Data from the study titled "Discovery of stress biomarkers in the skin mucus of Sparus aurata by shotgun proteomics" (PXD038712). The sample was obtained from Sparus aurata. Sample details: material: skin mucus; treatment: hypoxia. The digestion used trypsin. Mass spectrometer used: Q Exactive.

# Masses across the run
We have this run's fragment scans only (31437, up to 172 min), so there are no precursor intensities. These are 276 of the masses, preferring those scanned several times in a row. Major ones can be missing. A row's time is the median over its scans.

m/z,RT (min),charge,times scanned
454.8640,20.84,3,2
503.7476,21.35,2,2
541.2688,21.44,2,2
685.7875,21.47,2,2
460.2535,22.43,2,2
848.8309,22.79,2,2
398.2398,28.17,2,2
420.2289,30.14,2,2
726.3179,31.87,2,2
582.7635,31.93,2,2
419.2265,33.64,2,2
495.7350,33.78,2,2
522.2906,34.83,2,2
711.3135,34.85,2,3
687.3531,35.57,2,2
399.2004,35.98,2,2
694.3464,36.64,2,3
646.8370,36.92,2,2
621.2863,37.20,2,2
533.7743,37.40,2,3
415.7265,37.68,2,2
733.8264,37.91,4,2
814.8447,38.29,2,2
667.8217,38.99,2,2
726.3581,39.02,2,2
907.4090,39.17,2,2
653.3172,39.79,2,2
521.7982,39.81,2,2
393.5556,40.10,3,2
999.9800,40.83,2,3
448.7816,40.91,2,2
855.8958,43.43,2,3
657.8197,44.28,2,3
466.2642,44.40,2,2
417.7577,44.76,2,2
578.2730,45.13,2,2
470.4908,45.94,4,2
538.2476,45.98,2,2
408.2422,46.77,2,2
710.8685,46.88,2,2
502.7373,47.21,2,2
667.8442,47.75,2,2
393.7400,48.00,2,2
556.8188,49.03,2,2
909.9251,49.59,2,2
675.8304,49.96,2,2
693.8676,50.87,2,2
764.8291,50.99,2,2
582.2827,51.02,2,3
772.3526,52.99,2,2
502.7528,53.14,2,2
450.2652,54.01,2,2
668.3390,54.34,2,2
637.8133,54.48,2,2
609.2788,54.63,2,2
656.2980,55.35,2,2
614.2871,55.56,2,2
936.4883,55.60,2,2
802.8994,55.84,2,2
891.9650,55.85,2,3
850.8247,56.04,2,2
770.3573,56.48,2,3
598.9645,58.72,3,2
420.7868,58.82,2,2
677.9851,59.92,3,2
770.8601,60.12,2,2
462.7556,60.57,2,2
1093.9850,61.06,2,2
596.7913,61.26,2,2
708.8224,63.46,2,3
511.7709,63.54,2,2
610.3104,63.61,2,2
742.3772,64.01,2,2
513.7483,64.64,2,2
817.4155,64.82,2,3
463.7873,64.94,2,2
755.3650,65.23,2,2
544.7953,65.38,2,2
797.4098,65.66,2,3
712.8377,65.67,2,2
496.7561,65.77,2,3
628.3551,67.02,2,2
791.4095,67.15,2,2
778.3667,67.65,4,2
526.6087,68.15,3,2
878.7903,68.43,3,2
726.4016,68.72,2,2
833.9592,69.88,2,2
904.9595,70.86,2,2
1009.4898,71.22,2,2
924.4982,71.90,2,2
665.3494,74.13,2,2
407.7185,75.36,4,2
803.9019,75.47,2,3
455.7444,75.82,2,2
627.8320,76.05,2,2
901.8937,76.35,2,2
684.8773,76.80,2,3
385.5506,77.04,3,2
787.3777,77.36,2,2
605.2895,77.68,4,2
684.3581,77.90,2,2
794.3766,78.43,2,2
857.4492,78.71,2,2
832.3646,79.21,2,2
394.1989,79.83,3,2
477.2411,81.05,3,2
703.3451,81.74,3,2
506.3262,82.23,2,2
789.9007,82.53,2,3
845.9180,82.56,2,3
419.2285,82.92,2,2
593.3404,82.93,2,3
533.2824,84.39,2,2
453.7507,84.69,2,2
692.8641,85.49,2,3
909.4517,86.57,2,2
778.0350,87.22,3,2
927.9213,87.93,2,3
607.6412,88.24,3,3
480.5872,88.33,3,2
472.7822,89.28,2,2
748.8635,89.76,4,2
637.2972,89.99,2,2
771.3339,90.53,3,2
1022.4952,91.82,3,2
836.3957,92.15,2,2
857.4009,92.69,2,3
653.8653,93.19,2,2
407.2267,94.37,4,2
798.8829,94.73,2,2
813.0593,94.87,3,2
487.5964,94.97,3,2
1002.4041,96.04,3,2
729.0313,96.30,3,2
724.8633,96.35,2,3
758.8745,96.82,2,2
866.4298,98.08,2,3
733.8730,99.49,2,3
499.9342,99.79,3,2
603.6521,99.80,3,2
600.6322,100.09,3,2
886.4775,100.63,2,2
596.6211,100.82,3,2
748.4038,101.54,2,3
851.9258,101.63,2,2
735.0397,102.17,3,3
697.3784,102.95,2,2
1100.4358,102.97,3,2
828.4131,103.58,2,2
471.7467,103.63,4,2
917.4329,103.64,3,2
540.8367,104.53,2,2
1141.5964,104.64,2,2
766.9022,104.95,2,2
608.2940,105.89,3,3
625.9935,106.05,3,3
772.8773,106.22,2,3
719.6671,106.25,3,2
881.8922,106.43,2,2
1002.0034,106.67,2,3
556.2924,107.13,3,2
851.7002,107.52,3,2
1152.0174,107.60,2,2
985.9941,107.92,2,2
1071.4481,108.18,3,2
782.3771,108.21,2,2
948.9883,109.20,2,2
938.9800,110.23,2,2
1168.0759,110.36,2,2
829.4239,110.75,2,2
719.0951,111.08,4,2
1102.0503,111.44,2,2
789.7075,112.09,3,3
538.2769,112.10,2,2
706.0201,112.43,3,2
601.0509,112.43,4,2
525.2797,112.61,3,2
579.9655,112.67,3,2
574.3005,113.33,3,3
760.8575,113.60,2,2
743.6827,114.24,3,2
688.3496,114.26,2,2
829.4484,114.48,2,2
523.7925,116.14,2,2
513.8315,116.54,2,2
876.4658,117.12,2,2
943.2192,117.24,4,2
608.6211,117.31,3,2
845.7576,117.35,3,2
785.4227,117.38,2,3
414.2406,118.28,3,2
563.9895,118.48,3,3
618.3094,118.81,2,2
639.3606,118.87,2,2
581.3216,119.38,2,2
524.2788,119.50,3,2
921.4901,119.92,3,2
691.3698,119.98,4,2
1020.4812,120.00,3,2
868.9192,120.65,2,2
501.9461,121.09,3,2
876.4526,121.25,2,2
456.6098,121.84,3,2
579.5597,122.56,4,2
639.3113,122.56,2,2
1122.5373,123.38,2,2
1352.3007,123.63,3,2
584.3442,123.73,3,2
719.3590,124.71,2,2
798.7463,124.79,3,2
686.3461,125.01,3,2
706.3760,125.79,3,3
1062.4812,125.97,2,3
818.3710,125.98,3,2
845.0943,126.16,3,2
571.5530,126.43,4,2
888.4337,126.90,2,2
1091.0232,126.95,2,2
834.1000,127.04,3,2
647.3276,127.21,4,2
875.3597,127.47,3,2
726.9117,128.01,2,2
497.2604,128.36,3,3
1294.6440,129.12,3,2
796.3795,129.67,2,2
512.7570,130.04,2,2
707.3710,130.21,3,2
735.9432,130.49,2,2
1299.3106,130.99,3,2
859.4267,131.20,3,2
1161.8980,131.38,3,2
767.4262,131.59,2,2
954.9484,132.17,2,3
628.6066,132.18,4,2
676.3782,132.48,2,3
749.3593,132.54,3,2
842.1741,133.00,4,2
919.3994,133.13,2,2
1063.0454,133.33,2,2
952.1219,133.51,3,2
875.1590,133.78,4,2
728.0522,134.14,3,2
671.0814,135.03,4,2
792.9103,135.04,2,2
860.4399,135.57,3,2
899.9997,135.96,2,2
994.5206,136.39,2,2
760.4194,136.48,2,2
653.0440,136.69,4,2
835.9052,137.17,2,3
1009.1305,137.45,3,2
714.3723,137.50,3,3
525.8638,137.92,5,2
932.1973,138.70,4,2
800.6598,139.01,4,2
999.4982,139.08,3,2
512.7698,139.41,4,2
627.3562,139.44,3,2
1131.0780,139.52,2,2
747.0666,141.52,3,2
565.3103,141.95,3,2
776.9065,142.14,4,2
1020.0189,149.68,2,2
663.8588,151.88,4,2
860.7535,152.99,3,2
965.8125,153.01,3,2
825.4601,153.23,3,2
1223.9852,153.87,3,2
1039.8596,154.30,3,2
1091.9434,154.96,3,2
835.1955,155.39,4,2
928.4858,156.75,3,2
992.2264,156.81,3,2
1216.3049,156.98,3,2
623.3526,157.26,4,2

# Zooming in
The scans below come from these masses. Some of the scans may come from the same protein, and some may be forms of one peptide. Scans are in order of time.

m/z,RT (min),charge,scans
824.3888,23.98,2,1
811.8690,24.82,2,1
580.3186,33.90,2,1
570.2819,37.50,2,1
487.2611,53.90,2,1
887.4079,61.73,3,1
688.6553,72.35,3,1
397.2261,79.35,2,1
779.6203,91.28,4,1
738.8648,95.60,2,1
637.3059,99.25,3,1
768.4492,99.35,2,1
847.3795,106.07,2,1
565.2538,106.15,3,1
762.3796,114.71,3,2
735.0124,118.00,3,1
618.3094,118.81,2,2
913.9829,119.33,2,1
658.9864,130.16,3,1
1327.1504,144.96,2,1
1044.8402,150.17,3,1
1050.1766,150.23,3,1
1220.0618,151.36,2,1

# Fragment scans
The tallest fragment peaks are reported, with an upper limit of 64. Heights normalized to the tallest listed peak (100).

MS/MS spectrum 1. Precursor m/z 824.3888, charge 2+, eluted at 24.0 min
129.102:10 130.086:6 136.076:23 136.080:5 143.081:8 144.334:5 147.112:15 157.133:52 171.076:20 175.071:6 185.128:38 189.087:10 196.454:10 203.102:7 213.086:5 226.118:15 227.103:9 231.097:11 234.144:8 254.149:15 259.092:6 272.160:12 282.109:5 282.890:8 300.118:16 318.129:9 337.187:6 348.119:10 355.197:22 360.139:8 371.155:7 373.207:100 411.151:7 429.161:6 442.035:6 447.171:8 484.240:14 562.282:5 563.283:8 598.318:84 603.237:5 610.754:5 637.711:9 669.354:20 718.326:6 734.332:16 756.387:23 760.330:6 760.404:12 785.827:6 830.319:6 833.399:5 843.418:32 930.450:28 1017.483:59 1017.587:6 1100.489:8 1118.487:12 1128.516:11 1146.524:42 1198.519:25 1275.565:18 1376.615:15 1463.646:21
Peptide call: ALSTEESSSSAPQPEK
Posterior probability: 99%
Annotated peaks: 147.112 = y1 +K | 598.318 = y5 | 669.354 = y6 +A | 756.387 = y7 +S | 843.418 = y8 +S | 930.450 = y9 +S | 1017.483 = y10 +S | 1146.524 = y11 +E | 1376.615 = y13 +TE | 1463.646 = y14 +S | 185.128 = b2 +AL | 272.160 = b3 +S | 373.207 = b4 +T | 718.326 = b7 +EES | 1275.565 = b13 | 129.102 = y1-H2O | 130.086 = y1-NH3 | 1128.516 = y11-H2O | 254.149 = b3-H2O | 355.197 = b4-H2O | 484.240 = b5-H2O | 157.133 = a2 | 171.076 = internal ST-H2O | 175.071 = internal SS | 189.087 = internal ST | 203.102 = internal TE-CO | 213.086 = internal TE-H2O | 226.118 = internal PQ | 227.103 = internal PE | 231.097 = internal TE | 259.092 = internal EE | 300.118 = internal STE-H2O | 318.129 = internal STE | 360.139 = internal TEE | 447.171 = internal STEE

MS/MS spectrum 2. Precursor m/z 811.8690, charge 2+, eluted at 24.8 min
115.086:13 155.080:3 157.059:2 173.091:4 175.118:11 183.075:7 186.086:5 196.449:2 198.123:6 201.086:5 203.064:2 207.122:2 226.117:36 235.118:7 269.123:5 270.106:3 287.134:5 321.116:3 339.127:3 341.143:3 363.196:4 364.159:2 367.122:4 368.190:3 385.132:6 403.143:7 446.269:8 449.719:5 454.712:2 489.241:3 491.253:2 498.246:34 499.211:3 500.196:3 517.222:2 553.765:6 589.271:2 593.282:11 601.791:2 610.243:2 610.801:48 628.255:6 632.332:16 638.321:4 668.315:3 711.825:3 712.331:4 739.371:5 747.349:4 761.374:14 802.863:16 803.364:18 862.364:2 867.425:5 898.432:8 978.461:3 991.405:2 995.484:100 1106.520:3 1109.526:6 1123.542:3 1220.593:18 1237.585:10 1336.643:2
Peptide call: EASDPQPHEGESALR
Posterior probability: 90%
Annotated peaks: 175.118 = y1 +R | 446.269 = y4 +SAL | 632.332 = y6 +GE | 761.374 = y7 +E | 898.432 = y8 +H | 449.719 = y8++ | 995.484 = y9 +P | 498.246 = y9++ | 1123.542 = y10 +Q | 1220.593 = y11 +P | 610.801 = y11++ | 668.315 = y12++ +D | 711.825 = y13++ +S | 747.349 = y14++ +A | 201.086 = b2 +EA | 403.143 = b4 +SD | 500.196 = b5 +P | 628.255 = b6 +Q | 862.364 = b8 +PH | 991.405 = b9 +E | 978.461 = y9-NH3 | 489.241 = y9-H2O++ | 1106.520 = y10-NH3 | 553.765 = y10-NH3++ | 601.791 = y11-H2O++ | 183.075 = b2-H2O | 270.106 = b3-H2O | 385.132 = b4-H2O | 610.243 = b6-H2O | 173.091 = a2 | 802.863 = p-H2O++ | 198.123 = internal PQ-CO | 203.064 = internal SD | 207.122 = internal PH-CO | 226.117 = internal PQ | 235.118 = internal PH | 341.143 = internal DPQ | 364.159 = internal PHE | 589.271 = internal PQPHE | 712.331 = y13++ isotope | 803.364 = p-H2O++ isotope

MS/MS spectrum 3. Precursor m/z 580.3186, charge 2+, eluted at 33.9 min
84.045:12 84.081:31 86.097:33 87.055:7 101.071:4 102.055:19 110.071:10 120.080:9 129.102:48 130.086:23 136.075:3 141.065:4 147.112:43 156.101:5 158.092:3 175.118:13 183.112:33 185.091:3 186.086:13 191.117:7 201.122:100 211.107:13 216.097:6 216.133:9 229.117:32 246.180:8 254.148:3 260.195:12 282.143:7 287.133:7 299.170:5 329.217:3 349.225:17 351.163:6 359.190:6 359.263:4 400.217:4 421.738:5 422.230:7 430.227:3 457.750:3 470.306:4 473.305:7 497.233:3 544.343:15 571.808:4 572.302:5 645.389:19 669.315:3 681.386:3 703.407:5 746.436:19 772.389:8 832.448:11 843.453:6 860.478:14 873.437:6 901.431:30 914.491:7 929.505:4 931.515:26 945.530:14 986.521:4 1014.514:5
Peptide call: EVANTTANLVK
Posterior probability: 99%
Annotated peaks: 147.112 = y1 +K | 246.180 = y2 +V | 359.263 = y3 +L | 473.305 = y4 +N | 544.343 = y5 +A | 645.389 = y6 +T | 746.436 = y7 +T | 860.478 = y8 +N | 931.515 = y9 +A | 229.117 = b2 +EV | 129.102 = y1-H2O | 130.086 = y1-NH3 | 843.453 = y8-NH3 | 421.738 = y8-H2O++ | 422.230 = y8-NH3++ | 914.491 = y9-NH3 | 457.750 = y9-NH3++ | 211.107 = b2-H2O | 282.143 = b3-H2O | 497.233 = b5-H2O | 669.315 = b7-H2O | 102.055 = a1 | 201.122 = a2 | 571.808 = p-NH3++ | 158.092 = internal AN-CO | 186.086 = internal AN | 216.097 = internal NT | 287.133 = internal ANT | 299.170 = internal ANL | 400.217 = internal TANL | 84.045 = Imm-E-H2O | 84.081 = Imm-K-NH3 | 86.097 = Imm-L/I | 87.055 = Imm-N

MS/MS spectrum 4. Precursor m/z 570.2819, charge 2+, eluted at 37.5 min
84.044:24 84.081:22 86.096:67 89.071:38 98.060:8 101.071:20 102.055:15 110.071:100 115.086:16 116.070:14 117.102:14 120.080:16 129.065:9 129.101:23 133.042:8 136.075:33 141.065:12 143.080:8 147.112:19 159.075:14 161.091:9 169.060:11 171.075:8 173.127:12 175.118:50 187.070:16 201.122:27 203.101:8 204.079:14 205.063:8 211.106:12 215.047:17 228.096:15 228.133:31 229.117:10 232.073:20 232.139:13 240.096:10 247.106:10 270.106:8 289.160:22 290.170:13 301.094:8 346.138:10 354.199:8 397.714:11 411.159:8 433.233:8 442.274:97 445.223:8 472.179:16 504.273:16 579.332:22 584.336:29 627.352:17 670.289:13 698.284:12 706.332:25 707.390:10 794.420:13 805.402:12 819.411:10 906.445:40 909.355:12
Peptide call: [Gln->pyro-Glu]-QYASGAHPIGR
Posterior probability: 99%
Annotated peaks: 175.118 = y1 +R | 232.139 = y2 +G | 442.274 = y4 +PI | 579.332 = y5 +H | 290.170 = y5++ | 707.390 = y7 +GA | 354.199 = y7++ | 794.420 = y8 +S | 397.714 = y8++ | 433.233 = y9++ +A | 346.138 = b3 +[Gln->pyro-Glu]-QYA | 698.284 = b7 | 472.179 = b5-H2O | 84.044 = a1 | 247.106 = a2 | 670.289 = a7 | 129.065 = internal GA | 141.065 = internal AS-H2O | 159.075 = internal AS | 86.096 = Imm-L/I | 101.071 = Imm-Q | 110.071 = Imm-H | 136.075 = Imm-Y

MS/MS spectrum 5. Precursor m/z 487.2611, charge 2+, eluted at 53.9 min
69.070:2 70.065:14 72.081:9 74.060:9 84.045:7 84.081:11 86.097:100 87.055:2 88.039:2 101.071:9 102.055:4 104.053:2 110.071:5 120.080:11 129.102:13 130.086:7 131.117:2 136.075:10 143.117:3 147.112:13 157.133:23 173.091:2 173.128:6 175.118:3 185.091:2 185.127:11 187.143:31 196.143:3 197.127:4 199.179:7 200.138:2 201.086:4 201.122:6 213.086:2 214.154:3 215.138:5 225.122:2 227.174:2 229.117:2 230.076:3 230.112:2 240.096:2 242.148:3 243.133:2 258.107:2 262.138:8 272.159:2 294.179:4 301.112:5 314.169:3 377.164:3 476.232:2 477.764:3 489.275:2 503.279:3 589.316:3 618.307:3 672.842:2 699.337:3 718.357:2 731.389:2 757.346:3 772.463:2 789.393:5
Peptide call: ALAELVDDK
Posterior probability: 90%
Annotated peaks: 147.112 = y1 +K | 262.138 = y2 +D | 377.164 = y3 +D | 476.232 = y4 +V | 589.316 = y5 +L | 718.357 = y6 +E | 789.393 = y7 +A | 185.127 = b2 +AL | 129.102 = y1-H2O | 130.086 = y1-NH3 | 157.133 = a2 | 173.091 = internal AE-CO | 201.086 = internal AE | 215.138 = internal EL-CO | 225.122 = internal EL-H2O | 243.133 = internal EL | 314.169 = internal LAE | 72.081 = Imm-V | 84.045 = Imm-E-H2O | 84.081 = Imm-K-NH3 | 86.097 = Imm-L/I | 88.039 = Imm-D | 102.055 = Imm-E

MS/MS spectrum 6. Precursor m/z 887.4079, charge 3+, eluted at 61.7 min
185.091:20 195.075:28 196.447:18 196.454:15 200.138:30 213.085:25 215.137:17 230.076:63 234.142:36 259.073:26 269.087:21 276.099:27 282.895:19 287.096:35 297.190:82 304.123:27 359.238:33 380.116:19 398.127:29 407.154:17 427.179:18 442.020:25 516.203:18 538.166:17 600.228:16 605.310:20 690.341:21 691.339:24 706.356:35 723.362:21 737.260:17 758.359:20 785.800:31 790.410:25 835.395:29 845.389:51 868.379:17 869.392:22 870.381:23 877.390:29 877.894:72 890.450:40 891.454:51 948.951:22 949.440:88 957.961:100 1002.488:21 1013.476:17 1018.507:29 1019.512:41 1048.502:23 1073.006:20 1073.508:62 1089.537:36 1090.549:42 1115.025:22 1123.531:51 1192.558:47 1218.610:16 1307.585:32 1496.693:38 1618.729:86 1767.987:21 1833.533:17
Peptide call: DNGQTTEPAKPDVDGSVNETLEESK
Posterior probability: 99%
Annotated peaks: 234.142 = y2 +SK | 605.310 = y5 +LEE | 706.356 = y6 +T | 835.395 = y7 +E | 949.440 = y8 +N | 1048.502 = y9 +V | 1192.558 = y11 +GS | 1307.585 = y12 +D | 1618.729 = y15 +PDV | 957.961 = y18++ +PAK | 1073.006 = y20++ +TE | 1123.531 = y21++ +T | 230.076 = b2 +DN | 287.096 = b3 +G | 516.203 = b5 +QT | 948.951 = y18-H2O++ | 1013.476 = y19-H2O++ | 1115.025 = y21-NH3++ | 269.087 = b3-H2O | 398.127 = b4-NH3 | 297.190 = internal PAK | 427.179 = internal PDVD
Looks chimeric with: QM[Oxidation]YDQAQTVDTDALR (2+, m/z 885.90): 276.099 = b2 | 359.238 = y3 | 690.341 = y6 | 890.450 = y8 | 1018.507 = y9

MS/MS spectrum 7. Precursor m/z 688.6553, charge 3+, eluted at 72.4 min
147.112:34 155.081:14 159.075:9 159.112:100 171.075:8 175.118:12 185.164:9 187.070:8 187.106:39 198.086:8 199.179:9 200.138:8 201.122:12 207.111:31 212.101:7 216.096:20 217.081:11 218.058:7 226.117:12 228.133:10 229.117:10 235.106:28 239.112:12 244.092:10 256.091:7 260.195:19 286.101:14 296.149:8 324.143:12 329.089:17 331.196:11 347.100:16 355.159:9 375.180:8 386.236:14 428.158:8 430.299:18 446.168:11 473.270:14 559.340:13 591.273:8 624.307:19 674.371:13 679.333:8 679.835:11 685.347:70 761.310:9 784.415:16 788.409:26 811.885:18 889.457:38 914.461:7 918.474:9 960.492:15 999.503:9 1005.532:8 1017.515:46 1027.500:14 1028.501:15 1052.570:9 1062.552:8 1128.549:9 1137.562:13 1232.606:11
Peptide call: SVEGC[Carbamidomethyl]VEASQGATNDEGLLK
Posterior probability: 99%
Annotated peaks: 147.112 = y1 +K | 260.195 = y2 +L | 430.299 = y4 +GL | 559.340 = y5 +E | 674.371 = y6 +D | 788.409 = y7 +N | 889.457 = y8 +T | 960.492 = y9 +A | 1017.515 = y10 +G | 1232.606 = y12 +SQ | 187.106 = b2 +SV | 761.310 = b7 | 999.503 = y10-H2O | 1128.549 = y11-NH3 | 355.159 = b4-H2O | 159.112 = a2 | 329.089 = internal EGC[Carbamidomethyl]-H2O | 347.100 = internal EGC[Carbamidomethyl] | 446.168 = internal VEGC[Carbamidomethyl]

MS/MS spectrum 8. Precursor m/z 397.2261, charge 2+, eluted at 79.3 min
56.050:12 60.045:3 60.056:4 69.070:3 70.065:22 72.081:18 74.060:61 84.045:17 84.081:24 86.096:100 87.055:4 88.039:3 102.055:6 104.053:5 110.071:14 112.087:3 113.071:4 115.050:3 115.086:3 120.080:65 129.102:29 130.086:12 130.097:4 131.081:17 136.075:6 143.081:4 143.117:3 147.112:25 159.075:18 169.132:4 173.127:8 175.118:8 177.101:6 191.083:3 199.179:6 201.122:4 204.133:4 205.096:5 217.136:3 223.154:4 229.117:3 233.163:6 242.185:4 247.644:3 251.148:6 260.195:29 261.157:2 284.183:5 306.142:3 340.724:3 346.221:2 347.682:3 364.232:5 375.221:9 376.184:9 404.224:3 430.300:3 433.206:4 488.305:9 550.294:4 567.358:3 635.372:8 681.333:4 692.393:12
Peptide call: TGFLDLK
Posterior probability: 99%
Annotated peaks: 147.112 = y1 +K | 260.195 = y2 +L | 375.221 = y3 +D | 488.305 = y4 +L | 635.372 = y5 +F | 692.393 = y6 +G | 159.075 = b2 +TG | 306.142 = b3 +F | 129.102 = y1-H2O | 130.086 = y1-NH3 | 242.185 = y2-H2O | 74.060 = a1 | 131.081 = a2 | 177.101 = internal GF-CO | 201.122 = internal LD-CO | 205.096 = internal GF | 229.117 = internal LD | 233.163 = internal FL-CO | 261.157 = internal FL | 376.184 = internal FLD | 433.206 = internal GFLD | 84.081 = Imm-K-NH3 | 86.096 = Imm-L/I | 88.039 = Imm-D | 120.080 = Imm-F

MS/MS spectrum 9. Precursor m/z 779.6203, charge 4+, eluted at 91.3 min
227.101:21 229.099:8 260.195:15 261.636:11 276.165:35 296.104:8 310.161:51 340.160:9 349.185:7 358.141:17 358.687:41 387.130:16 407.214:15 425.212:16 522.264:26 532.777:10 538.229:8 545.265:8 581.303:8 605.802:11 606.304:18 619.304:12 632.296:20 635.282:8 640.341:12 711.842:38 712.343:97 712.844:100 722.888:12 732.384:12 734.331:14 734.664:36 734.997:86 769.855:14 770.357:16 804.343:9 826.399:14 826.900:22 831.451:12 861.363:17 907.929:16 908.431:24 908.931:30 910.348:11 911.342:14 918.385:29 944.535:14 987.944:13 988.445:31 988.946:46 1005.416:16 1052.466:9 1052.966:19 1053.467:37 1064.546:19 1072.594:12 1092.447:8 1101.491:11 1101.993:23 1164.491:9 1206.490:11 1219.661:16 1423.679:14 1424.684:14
Peptide call: no peptide assigned

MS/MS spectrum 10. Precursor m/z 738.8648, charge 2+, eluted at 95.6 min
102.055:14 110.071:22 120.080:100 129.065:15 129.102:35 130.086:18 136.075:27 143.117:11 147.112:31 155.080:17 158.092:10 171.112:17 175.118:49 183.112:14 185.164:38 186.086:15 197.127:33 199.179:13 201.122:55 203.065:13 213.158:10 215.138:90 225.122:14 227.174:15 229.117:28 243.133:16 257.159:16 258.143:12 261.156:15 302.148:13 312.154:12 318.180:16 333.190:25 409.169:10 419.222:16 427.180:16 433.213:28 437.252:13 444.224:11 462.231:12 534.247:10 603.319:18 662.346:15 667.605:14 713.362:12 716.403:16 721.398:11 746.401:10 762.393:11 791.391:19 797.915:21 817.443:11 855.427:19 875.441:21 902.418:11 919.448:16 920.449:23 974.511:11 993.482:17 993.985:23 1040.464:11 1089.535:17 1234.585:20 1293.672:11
Peptide call: EISDLQETVEWK
Posterior probability: 99%
Annotated peaks: 147.112 = y1 +K | 333.190 = y2 +W | 462.231 = y3 +E | 662.346 = y5 +TV | 791.391 = y6 +E | 919.448 = y7 +Q | 1234.585 = y10 +SDL | 243.133 = b2 +EI | 129.102 = y1-H2O | 130.086 = y1-NH3 | 444.224 = y3-H2O | 902.418 = y7-NH3 | 225.122 = b2-H2O | 312.154 = b3-H2O | 427.180 = b4-H2O | 102.055 = a1 | 215.138 = a2

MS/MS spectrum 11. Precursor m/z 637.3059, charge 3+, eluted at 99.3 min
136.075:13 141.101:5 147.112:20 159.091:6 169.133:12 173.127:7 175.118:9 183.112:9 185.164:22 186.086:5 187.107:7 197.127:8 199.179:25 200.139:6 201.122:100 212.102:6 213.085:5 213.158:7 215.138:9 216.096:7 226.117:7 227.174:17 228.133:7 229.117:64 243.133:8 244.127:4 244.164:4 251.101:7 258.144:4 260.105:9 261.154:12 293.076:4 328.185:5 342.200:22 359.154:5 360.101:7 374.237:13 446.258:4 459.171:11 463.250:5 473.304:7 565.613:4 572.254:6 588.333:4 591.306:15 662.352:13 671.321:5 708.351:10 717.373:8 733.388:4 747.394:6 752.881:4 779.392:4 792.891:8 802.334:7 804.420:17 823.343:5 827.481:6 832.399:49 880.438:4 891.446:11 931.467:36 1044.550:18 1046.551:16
Peptide call: MGAVFMDAPVSGGVGAASSAK
Posterior probability: 90%
Annotated peaks: 147.112 = y1 +K | 463.250 = y5 | 591.306 = y7 +GA | 747.394 = y9 +GV | 804.420 = y10 +G | 891.446 = y11 +S | 260.105 = b3 +MGA | 823.343 = b8 | 200.139 = y2-H2O | 201.122 = y2-NH3 | 226.117 = internal VSG-H2O | 228.133 = internal GAV | 244.127 = internal VSG

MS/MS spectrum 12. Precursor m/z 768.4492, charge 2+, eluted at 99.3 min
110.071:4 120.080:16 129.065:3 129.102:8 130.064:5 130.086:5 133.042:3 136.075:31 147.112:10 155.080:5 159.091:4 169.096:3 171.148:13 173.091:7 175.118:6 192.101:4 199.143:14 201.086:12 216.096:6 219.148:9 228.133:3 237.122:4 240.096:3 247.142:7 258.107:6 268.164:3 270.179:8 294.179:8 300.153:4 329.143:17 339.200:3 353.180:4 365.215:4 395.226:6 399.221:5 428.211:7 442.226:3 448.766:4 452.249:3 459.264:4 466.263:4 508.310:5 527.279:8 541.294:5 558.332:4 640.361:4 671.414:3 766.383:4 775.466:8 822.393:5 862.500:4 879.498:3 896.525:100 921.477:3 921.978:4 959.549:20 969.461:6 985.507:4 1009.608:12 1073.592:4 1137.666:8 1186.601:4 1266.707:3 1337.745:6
Peptide call: VVAEQIPQLVQGVR
Posterior probability: 99%
Annotated peaks: 175.118 = y1 +R | 459.264 = y4 +QGV | 558.332 = y5 +V | 671.414 = y6 +L | 896.525 = y8 +PQ | 448.766 = y8++ | 1009.608 = y9 +I | 1137.666 = y10 +Q | 1266.707 = y11 +E | 1337.745 = y12 +A | 199.143 = b2 +VV | 270.179 = b3 +A | 399.221 = b4 +E | 527.279 = b5 +Q | 640.361 = b6 +I | 879.498 = y8-NH3 | 171.148 = a2 | 173.091 = internal AE-CO | 201.086 = internal AE | 228.133 = internal VQ | 240.096 = internal EQ-H2O | 258.107 = internal EQ | 300.153 = internal VAE | 329.143 = internal AEQ | 339.200 = internal QIP | 428.211 = internal VAEQ | 442.226 = internal AEQI

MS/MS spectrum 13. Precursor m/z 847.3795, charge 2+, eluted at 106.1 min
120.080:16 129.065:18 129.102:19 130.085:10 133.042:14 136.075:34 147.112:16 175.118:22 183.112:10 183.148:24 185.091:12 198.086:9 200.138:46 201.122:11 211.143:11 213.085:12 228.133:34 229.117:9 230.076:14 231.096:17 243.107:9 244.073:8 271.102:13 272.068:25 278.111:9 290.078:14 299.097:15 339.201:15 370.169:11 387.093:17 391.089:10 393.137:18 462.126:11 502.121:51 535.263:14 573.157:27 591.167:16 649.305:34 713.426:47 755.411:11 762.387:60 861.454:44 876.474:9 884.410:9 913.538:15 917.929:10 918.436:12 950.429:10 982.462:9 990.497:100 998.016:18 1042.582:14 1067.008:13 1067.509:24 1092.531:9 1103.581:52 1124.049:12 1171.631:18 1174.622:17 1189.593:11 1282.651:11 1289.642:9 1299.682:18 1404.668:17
Peptide call: EC[Carbamidomethyl]DDAIEVLNSC[Carbamidomethyl]IR
Posterior probability: 99%
Annotated peaks: 175.118 = y1 +R | 535.263 = y4 +SC[Carbamidomethyl]I | 649.305 = y5 +N | 762.387 = y6 +L | 861.454 = y7 +V | 990.497 = y8 +E | 1103.581 = y9 +I | 1174.622 = y10 +A | 1289.642 = y11 +D | 1404.668 = y12 +D | 290.078 = b2 +EC[Carbamidomethyl] | 591.167 = b5 +DDA | 272.068 = b2-H2O | 387.093 = b3-H2O | 502.121 = b4-H2O | 573.157 = b5-H2O | 200.138 = internal LN-CO | 201.122 = internal EV-CO | 228.133 = internal LN | 229.117 = internal EV | 391.089 = internal C[Carbamidomethyl]DD | 462.126 = internal C[Carbamidomethyl]DDA | 133.042 = Imm-C(cam)

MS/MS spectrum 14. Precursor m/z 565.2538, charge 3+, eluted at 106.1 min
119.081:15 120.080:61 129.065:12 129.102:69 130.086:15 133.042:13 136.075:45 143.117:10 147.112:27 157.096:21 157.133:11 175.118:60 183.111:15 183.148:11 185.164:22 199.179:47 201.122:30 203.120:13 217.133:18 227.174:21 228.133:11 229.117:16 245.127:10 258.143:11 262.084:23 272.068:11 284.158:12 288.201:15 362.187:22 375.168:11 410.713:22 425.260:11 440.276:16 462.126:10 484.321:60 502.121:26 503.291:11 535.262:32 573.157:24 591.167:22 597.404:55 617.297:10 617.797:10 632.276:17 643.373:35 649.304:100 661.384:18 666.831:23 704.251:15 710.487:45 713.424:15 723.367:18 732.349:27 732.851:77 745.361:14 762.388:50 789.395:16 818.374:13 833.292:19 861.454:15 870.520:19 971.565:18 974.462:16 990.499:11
Same neutral mass as scan 13, in a different charge state and at about the same time. Shared peaks include scan 13's b5, y1, y4, y5, y6, y7 and y8.
Peptide call: EC[Carbamidomethyl]DDAIEVLNSC[Carbamidomethyl]IR
Posterior probability: 99%
Annotated peaks: 175.118 = y1 +R | 288.201 = y2 +I | 535.262 = y4 +SC[Carbamidomethyl] | 649.304 = y5 +N | 762.388 = y6 +L | 861.454 = y7 +V | 990.499 = y8 +E | 591.167 = b5 | 704.251 = b6 +I | 833.292 = b7 +E | 632.276 = y5-NH3 | 745.361 = y6-NH3 | 272.068 = b2-H2O | 502.121 = b4-H2O | 573.157 = b5-H2O | 262.084 = a2 | 462.126 = internal C[Carbamidomethyl]DDA | 133.042 = Imm-C(cam)

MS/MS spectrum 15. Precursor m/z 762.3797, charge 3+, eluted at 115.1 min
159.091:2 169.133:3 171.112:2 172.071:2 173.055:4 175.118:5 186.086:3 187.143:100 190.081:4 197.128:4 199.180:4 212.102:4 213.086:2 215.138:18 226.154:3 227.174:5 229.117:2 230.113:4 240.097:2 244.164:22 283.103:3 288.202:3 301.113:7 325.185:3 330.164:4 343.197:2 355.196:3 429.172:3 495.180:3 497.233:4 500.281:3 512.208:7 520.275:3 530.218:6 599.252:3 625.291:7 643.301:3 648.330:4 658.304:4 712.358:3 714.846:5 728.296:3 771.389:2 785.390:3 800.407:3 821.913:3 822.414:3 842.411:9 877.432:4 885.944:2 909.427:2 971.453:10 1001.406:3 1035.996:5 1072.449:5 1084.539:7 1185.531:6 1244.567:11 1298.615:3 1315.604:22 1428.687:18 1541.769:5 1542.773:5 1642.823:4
Peptide call: TIDGQQTIIAC[Carbamidomethyl]IEGHQFEPK
Posterior probability: 99%
Annotated peaks: 244.164 = y2 +PK | 520.275 = y4 +FE | 648.330 = y5 +Q | 785.390 = y6 +H | 842.411 = y7 +G | 971.453 = y8 +E | 1084.539 = y9 +I | 1244.567 = y10 +C[Carbamidomethyl] | 1315.604 = y11 +A | 658.304 = y11++ | 1428.687 = y12 +I | 714.846 = y12++ | 1541.769 = y13 +I | 771.389 = y13++ | 1642.823 = y14 +T | 821.913 = y14++ | 885.944 = y15++ +Q | 1035.996 = y18++ +DGQ | 215.138 = b2 +TI | 330.164 = b3 +D | 643.301 = b6 +GQQ | 226.154 = y2-H2O | 355.196 = y3-H2O | 877.432 = y15-NH3++ | 197.128 = b2-H2O | 497.233 = b5-H2O | 625.291 = b6-H2O | 187.143 = a2 | 173.055 = internal DG | 186.086 = internal GQ | 199.180 = internal II-CO | 212.102 = internal QT-H2O | 227.174 = internal II | 229.117 = internal ID | 230.113 = internal QT | 301.113 = internal DGQ | 325.185 = internal QTI-H2O | 343.197 = internal QTI | 429.172 = internal DGQQ | 822.414 = y14++ isotope | 1542.773 = y13 isotope

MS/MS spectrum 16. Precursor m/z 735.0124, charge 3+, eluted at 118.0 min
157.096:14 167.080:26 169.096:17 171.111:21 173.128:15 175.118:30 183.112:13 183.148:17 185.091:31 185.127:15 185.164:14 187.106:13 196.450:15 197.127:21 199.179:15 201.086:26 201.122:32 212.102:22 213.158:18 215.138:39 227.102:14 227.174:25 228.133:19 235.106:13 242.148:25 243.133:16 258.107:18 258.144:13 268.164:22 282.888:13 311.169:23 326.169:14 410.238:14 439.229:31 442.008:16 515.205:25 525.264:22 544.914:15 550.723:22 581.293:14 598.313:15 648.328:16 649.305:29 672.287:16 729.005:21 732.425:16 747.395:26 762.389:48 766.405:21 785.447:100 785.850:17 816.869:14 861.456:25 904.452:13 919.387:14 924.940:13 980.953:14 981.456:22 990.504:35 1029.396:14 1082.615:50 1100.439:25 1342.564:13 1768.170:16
Against scan 13, this peptide measures about 509.27 Da heavier. Shared peaks include scan 13's y1, y5, y6, y7 and y8. Shifted by that mass: scan 13's b5 to 1100.439 (b10 here).
Peptide call: APGQREC[Carbamidomethyl]DDAIEVLNSC[Carbamidomethyl]IR
Posterior probability: 90%
Annotated peaks: 175.118 = y1 +R | 649.305 = y5 | 762.389 = y6 +L | 861.456 = y7 +V | 990.504 = y8 +E | 169.096 = b2 +AP | 1029.396 = b9 | 515.205 = b9++ | 1100.439 = b10 +A | 550.723 = b10++ | 1342.564 = b12 +IE | 729.005 = p-H2O+++

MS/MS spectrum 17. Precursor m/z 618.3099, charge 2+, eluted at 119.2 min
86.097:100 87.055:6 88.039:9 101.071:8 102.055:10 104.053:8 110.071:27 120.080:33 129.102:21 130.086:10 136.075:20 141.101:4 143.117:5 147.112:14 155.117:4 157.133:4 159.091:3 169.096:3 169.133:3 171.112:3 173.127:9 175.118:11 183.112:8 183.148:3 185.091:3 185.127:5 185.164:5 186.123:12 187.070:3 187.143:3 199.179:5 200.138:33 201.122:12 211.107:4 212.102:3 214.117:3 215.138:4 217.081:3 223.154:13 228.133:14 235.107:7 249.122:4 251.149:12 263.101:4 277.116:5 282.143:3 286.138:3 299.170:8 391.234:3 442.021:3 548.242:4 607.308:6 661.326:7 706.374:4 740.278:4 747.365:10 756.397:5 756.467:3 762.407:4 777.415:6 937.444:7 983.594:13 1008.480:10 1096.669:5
Peptide call: NLAC[Carbamidomethyl]AVSEMLK
Posterior probability: 99%
Annotated peaks: 147.112 = y1 +K | 391.234 = y3 +ML | 607.308 = y5 +SE | 706.374 = y6 +V | 777.415 = y7 +A | 937.444 = y8 +C[Carbamidomethyl] | 1008.480 = y9 +A | 228.133 = b2 +NL | 299.170 = b3 +A | 129.102 = y1-H2O | 130.086 = y1-NH3 | 211.107 = b2-NH3 | 282.143 = b3-NH3 | 87.055 = a1 | 200.138 = a2 | 86.097 = Imm-L/I | 102.055 = Imm-E | 104.053 = Imm-M

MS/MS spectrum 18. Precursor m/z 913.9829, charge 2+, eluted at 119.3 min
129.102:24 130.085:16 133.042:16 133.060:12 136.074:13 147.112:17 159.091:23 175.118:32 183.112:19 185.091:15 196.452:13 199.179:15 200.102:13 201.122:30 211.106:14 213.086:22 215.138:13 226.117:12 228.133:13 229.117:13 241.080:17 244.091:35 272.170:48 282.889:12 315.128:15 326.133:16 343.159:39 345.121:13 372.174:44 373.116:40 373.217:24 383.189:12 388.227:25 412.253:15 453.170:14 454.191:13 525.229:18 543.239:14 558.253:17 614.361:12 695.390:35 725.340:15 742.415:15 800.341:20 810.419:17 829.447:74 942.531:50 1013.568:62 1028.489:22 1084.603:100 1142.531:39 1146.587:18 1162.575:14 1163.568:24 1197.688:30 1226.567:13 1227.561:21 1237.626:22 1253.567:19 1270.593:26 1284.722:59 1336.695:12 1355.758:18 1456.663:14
Peptide call: EVDQASLAAISQQLTPR
Posterior probability: 99%
Annotated peaks: 175.118 = y1 +R | 272.170 = y2 +P | 373.217 = y3 +T | 614.361 = y5 +QL | 742.415 = y6 +Q | 829.447 = y7 +S | 942.531 = y8 +I | 1013.568 = y9 +A | 1084.603 = y10 +A | 1197.688 = y11 +L | 1284.722 = y12 +S | 1355.758 = y13 +A | 229.117 = b2 +EV | 543.239 = b5 +DQA | 211.106 = b2-H2O | 326.133 = b3-H2O | 454.191 = b4-H2O | 525.229 = b5-H2O | 725.340 = b7-H2O | 201.122 = a2 | 200.102 = internal QA | 215.138 = internal LT | 244.091 = internal DQ | 315.128 = internal DQA | 343.159 = internal VDQ

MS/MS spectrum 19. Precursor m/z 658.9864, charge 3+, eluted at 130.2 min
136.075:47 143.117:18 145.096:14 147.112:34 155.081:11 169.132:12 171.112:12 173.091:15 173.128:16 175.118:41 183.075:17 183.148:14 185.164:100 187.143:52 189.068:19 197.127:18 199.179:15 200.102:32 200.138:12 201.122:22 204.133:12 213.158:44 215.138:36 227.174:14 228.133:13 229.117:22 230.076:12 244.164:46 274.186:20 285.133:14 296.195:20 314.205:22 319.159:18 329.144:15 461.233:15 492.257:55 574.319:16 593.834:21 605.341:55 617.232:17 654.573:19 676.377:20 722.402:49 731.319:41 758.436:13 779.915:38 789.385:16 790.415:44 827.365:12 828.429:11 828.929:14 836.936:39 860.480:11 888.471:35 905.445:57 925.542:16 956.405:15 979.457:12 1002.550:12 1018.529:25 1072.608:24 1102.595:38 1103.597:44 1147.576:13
Peptide call: AQEAC[Carbamidomethyl]GPLEIDNALSMVR with an M+1 precursor
Posterior probability: 99%
Annotated peaks: 175.118 = y1 +R | 274.186 = y2 +V | 492.257 = y4 +SM | 605.341 = y5 +L | 676.377 = y6 +A | 790.415 = y7 +N | 905.445 = y8 +D | 1018.529 = y9 +I | 1147.576 = y10 +E | 200.102 = b2 +AQ | 329.144 = b3 +E | 617.232 = b6 +AC[Carbamidomethyl]G | 827.365 = b8 +PL | 956.405 = b9 +E | 183.075 = b2-NH3

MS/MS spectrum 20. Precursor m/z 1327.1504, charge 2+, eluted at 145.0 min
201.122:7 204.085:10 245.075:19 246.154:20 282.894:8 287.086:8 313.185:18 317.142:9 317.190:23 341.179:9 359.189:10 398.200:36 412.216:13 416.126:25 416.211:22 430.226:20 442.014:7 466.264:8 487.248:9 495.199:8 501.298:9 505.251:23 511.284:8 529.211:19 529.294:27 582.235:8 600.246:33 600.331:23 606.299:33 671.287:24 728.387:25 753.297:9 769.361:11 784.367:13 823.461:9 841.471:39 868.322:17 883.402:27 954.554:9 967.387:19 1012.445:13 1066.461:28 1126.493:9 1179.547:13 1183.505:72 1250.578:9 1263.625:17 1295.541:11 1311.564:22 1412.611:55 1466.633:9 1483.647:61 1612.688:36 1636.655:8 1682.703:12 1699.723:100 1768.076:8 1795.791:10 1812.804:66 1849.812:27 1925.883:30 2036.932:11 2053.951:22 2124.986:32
Peptide call: AVSSAIAQLLSEATQGNENYTGMAAR
Posterior probability: 99%
Annotated peaks: 246.154 = y2 +AR | 317.190 = y3 +A | 505.251 = y5 +GM | 606.299 = y6 +T | 769.361 = y7 +Y | 883.402 = y8 +N | 1012.445 = y9 +E | 1126.493 = y10 +N | 1183.505 = y11 +G | 1311.564 = y12 +Q | 1412.611 = y13 +T | 1483.647 = y14 +A | 1612.688 = y15 +E | 1699.723 = y16 +S | 1812.804 = y17 +L | 1925.883 = y18 +L | 2053.951 = y19 +Q | 2124.986 = y20 +A | 416.211 = b5 | 529.294 = b6 +I | 600.331 = b7 +A | 728.387 = b8 +Q | 841.471 = b9 +L | 954.554 = b10 +L | 1466.633 = y14-NH3 | 1682.703 = y16-NH3 | 1795.791 = y17-NH3 | 2036.932 = y19-NH3 | 398.200 = b5-H2O | 511.284 = b6-H2O | 823.461 = b9-H2O | 501.298 = a6 | 201.122 = internal LS | 313.185 = internal IAQ | 359.189 = internal SSAI

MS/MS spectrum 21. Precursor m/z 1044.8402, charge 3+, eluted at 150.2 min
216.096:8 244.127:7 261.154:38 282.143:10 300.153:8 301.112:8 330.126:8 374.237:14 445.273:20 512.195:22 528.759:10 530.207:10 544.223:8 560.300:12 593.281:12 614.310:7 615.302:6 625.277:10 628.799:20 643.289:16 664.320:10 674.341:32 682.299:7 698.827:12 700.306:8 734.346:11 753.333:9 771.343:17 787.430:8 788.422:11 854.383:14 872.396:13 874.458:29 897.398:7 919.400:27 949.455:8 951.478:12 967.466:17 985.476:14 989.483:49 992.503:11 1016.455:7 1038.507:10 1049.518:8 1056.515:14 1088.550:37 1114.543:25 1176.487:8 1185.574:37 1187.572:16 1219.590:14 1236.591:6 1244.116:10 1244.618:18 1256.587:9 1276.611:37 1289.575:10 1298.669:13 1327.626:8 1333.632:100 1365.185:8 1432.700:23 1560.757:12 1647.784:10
Peptide call: EAVDDLGATLAEAASASGAVGGMVDSINDAINK
Posterior probability: 99%
Annotated peaks: 261.154 = y2 +NK | 374.237 = y3 +I | 445.273 = y4 +A | 560.300 = y5 +D | 674.341 = y6 +N | 787.430 = y7 +I | 874.458 = y8 +S | 989.483 = y9 +D | 1088.550 = y10 +V | 1219.590 = y11 +M | 1276.611 = y12 +G | 1333.632 = y13 +G | 1432.700 = y14 +V | 1560.757 = y16 +GA | 1647.784 = y17 +S | 300.153 = b3 +EAV | 530.207 = b5 +DD | 643.289 = b6 +L | 700.306 = b7 +G | 771.343 = b8 +A | 872.396 = b9 +T | 985.476 = b10 +L | 1056.515 = b11 +A | 1256.587 = b13 +EA | 1327.626 = b14 +A | 244.127 = y2-NH3 | 1236.591 = y27-H2O++ | 282.143 = b3-H2O | 512.195 = b5-H2O | 625.277 = b6-H2O | 682.299 = b7-H2O | 753.333 = b8-H2O | 854.383 = b9-H2O | 967.466 = b10-H2O | 1038.507 = b11-H2O | 216.096 = internal ASG | 301.112 = internal NDA | 330.126 = internal VDD

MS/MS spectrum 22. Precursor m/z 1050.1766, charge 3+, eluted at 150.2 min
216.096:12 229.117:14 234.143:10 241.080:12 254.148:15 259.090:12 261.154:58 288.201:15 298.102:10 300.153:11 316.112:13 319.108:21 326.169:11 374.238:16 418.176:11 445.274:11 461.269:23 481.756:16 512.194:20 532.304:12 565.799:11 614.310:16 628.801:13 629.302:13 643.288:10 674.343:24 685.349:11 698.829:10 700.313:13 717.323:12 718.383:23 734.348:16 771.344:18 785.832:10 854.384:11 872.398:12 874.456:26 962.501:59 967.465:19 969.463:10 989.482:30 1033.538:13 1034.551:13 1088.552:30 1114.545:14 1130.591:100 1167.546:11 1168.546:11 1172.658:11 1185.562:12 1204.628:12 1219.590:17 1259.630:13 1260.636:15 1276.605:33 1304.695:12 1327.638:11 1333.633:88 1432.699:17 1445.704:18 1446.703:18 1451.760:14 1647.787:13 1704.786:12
Compared with scan 21, the neutral mass is about 16.01 Da heavier. The peaks in common include scan 21's b14, y2, y3, y4, y6, y8, y9 and y10.
Peptide call: EAVDDLGATLAEAASASGAVGGM[Oxidation]VDSINDAINK
Posterior probability: 90%
Annotated peaks: 261.154 = y2 +NK | 374.238 = y3 +I | 445.274 = y4 +A | 674.343 = y6 +ND | 874.456 = y8 +SI | 989.482 = y9 +D | 1088.552 = y10 +V | 300.153 = b3 +EAV | 643.288 = b6 +DDL | 700.313 = b7 +G | 771.344 = b8 +A | 872.398 = b9 +T | 1185.562 = b12 +LAE | 1327.638 = b14 +AA | 512.194 = b5-H2O | 854.384 = b9-H2O | 967.465 = b10-H2O | 1167.546 = b12-H2O | 216.096 = internal ASG | 1168.546 = b12-H2O isotope

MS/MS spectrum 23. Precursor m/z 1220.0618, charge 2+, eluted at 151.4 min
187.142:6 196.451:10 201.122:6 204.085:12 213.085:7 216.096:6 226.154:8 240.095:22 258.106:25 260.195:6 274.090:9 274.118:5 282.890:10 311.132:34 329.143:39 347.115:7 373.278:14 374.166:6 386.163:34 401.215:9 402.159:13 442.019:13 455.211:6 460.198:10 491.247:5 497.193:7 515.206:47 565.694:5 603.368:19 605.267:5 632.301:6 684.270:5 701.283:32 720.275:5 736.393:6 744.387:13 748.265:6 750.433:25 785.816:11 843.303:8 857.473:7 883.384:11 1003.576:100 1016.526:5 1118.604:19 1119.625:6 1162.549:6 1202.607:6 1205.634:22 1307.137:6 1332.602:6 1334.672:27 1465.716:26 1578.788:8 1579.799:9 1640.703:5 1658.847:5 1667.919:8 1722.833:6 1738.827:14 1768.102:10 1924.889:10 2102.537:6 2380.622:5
Peptide call: [Acetyl]-AGSAGEWC[Carbamidomethyl]LMESDPGVFTELIK
Posterior probability: 99%
Annotated peaks: 260.195 = y2 +IK | 373.278 = y3 +L | 603.368 = y5 +TE | 750.433 = y6 +F | 1003.576 = y9 +PGV | 1118.604 = y10 +D | 1205.634 = y11 +S | 1334.672 = y12 +E | 1465.716 = y13 +M | 1578.788 = y14 +L | 1738.827 = y15 +C[Carbamidomethyl] | 1924.889 = y16 +W | 258.106 = b3 +[Acetyl]-AGS | 329.143 = b4 +A | 386.163 = b5 +G | 515.206 = b6 +E | 701.283 = b7 +W | 240.095 = b3-H2O | 311.132 = b4-H2O | 497.193 = b6-H2O | 843.303 = b8-H2O | 213.085 = internal DP | 216.096 = internal GSA | 274.118 = internal C[Carbamidomethyl]L | 347.115 = internal WC[Carbamidomethyl] | 401.215 = internal PGVF | 460.198 = internal WC[Carbamidomethyl]L | 491.247 = internal FTEL | 1579.799 = y14 isotope

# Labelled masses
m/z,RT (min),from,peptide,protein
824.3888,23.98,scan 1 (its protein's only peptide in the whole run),ALSTEESSSSAPQPEK,tacc1 (rests on one peptide)
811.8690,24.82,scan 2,EASDPQPHEGESALR,capza1a
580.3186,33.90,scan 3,EVANTTANLVK,TLN1
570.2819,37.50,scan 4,[Gln->pyro-Glu]-QYASGAHPIGR,TLN1
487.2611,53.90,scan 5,ALAELVDDK,STXBP3
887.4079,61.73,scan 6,DNGQTTEPAKPDVDGSVNETLEESK,LRRFIP1
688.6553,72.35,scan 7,SVEGC[Carbamidomethyl]VEASQGATNDEGLLK,TLN1
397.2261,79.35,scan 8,TGFLDLK,TLN1
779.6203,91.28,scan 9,unassigned,-
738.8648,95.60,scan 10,EISDLQETVEWK,LRRFIP1
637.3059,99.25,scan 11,MGAVFMDAPVSGGVGAASSAK,HIBADH
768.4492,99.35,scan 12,VVAEQIPQLVQGVR,TLN1
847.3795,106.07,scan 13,EC[Carbamidomethyl]DDAIEVLNSC[Carbamidomethyl]IR,TLN1
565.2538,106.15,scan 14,EC[Carbamidomethyl]DDAIEVLNSC[Carbamidomethyl]IR,TLN1
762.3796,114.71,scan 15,TIDGQQTIIAC[Carbamidomethyl]IEGHQFEPK,capza1a
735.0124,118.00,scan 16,APGQREC[Carbamidomethyl]DDAIEVLNSC[Carbamidomethyl]IR,TLN1
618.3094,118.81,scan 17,NLAC[Carbamidomethyl]AVSEMLK,TLN1
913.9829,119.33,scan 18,EVDQASLAAISQQLTPR,TLN1
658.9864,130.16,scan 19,AQEAC[Carbamidomethyl]GPLEIDNALSMVR with an M+1 precursor,TLN1
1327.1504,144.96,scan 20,AVSSAIAQLLSEATQGNENYTGMAAR,TLN1
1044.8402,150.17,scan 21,EAVDDLGATLAEAASASGAVGGMVDSINDAINK,TLN1
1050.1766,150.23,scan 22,EAVDDLGATLAEAASASGAVGGM[Oxidation]VDSINDAINK,TLN1
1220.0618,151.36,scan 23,[Acetyl]-AGSAGEWC[Carbamidomethyl]LMESDPGVFTELIK,UCHL5

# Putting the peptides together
- Scans 2 and 15: 2 peptides of F-actin-capping protein subunit alpha (capza1a, A0A671TI53). These scans cover residues 103-117 and 146-165 of its 285 residues.
- Scans 3, 4, 7, 8, 12, 13, 14, 16, 17, 18, 19, 20, 21 and 22: 12 peptides of Talin 1 (TLN1, A0A671YKN7). These scans cover residues 257-263, 614-624, 746-765, 787-797, 957-970, 1040-1057, 1096-1121, 1530-1540, 1654-1689 and 1776-1808 of its 2514 residues.
- Scans 6 and 10: 2 peptides of LRR binding FLII interacting protein 1 (LRRFIP1, A0A671VB21). These scans cover residues 494-505 and 862-886 of its 1197 residues.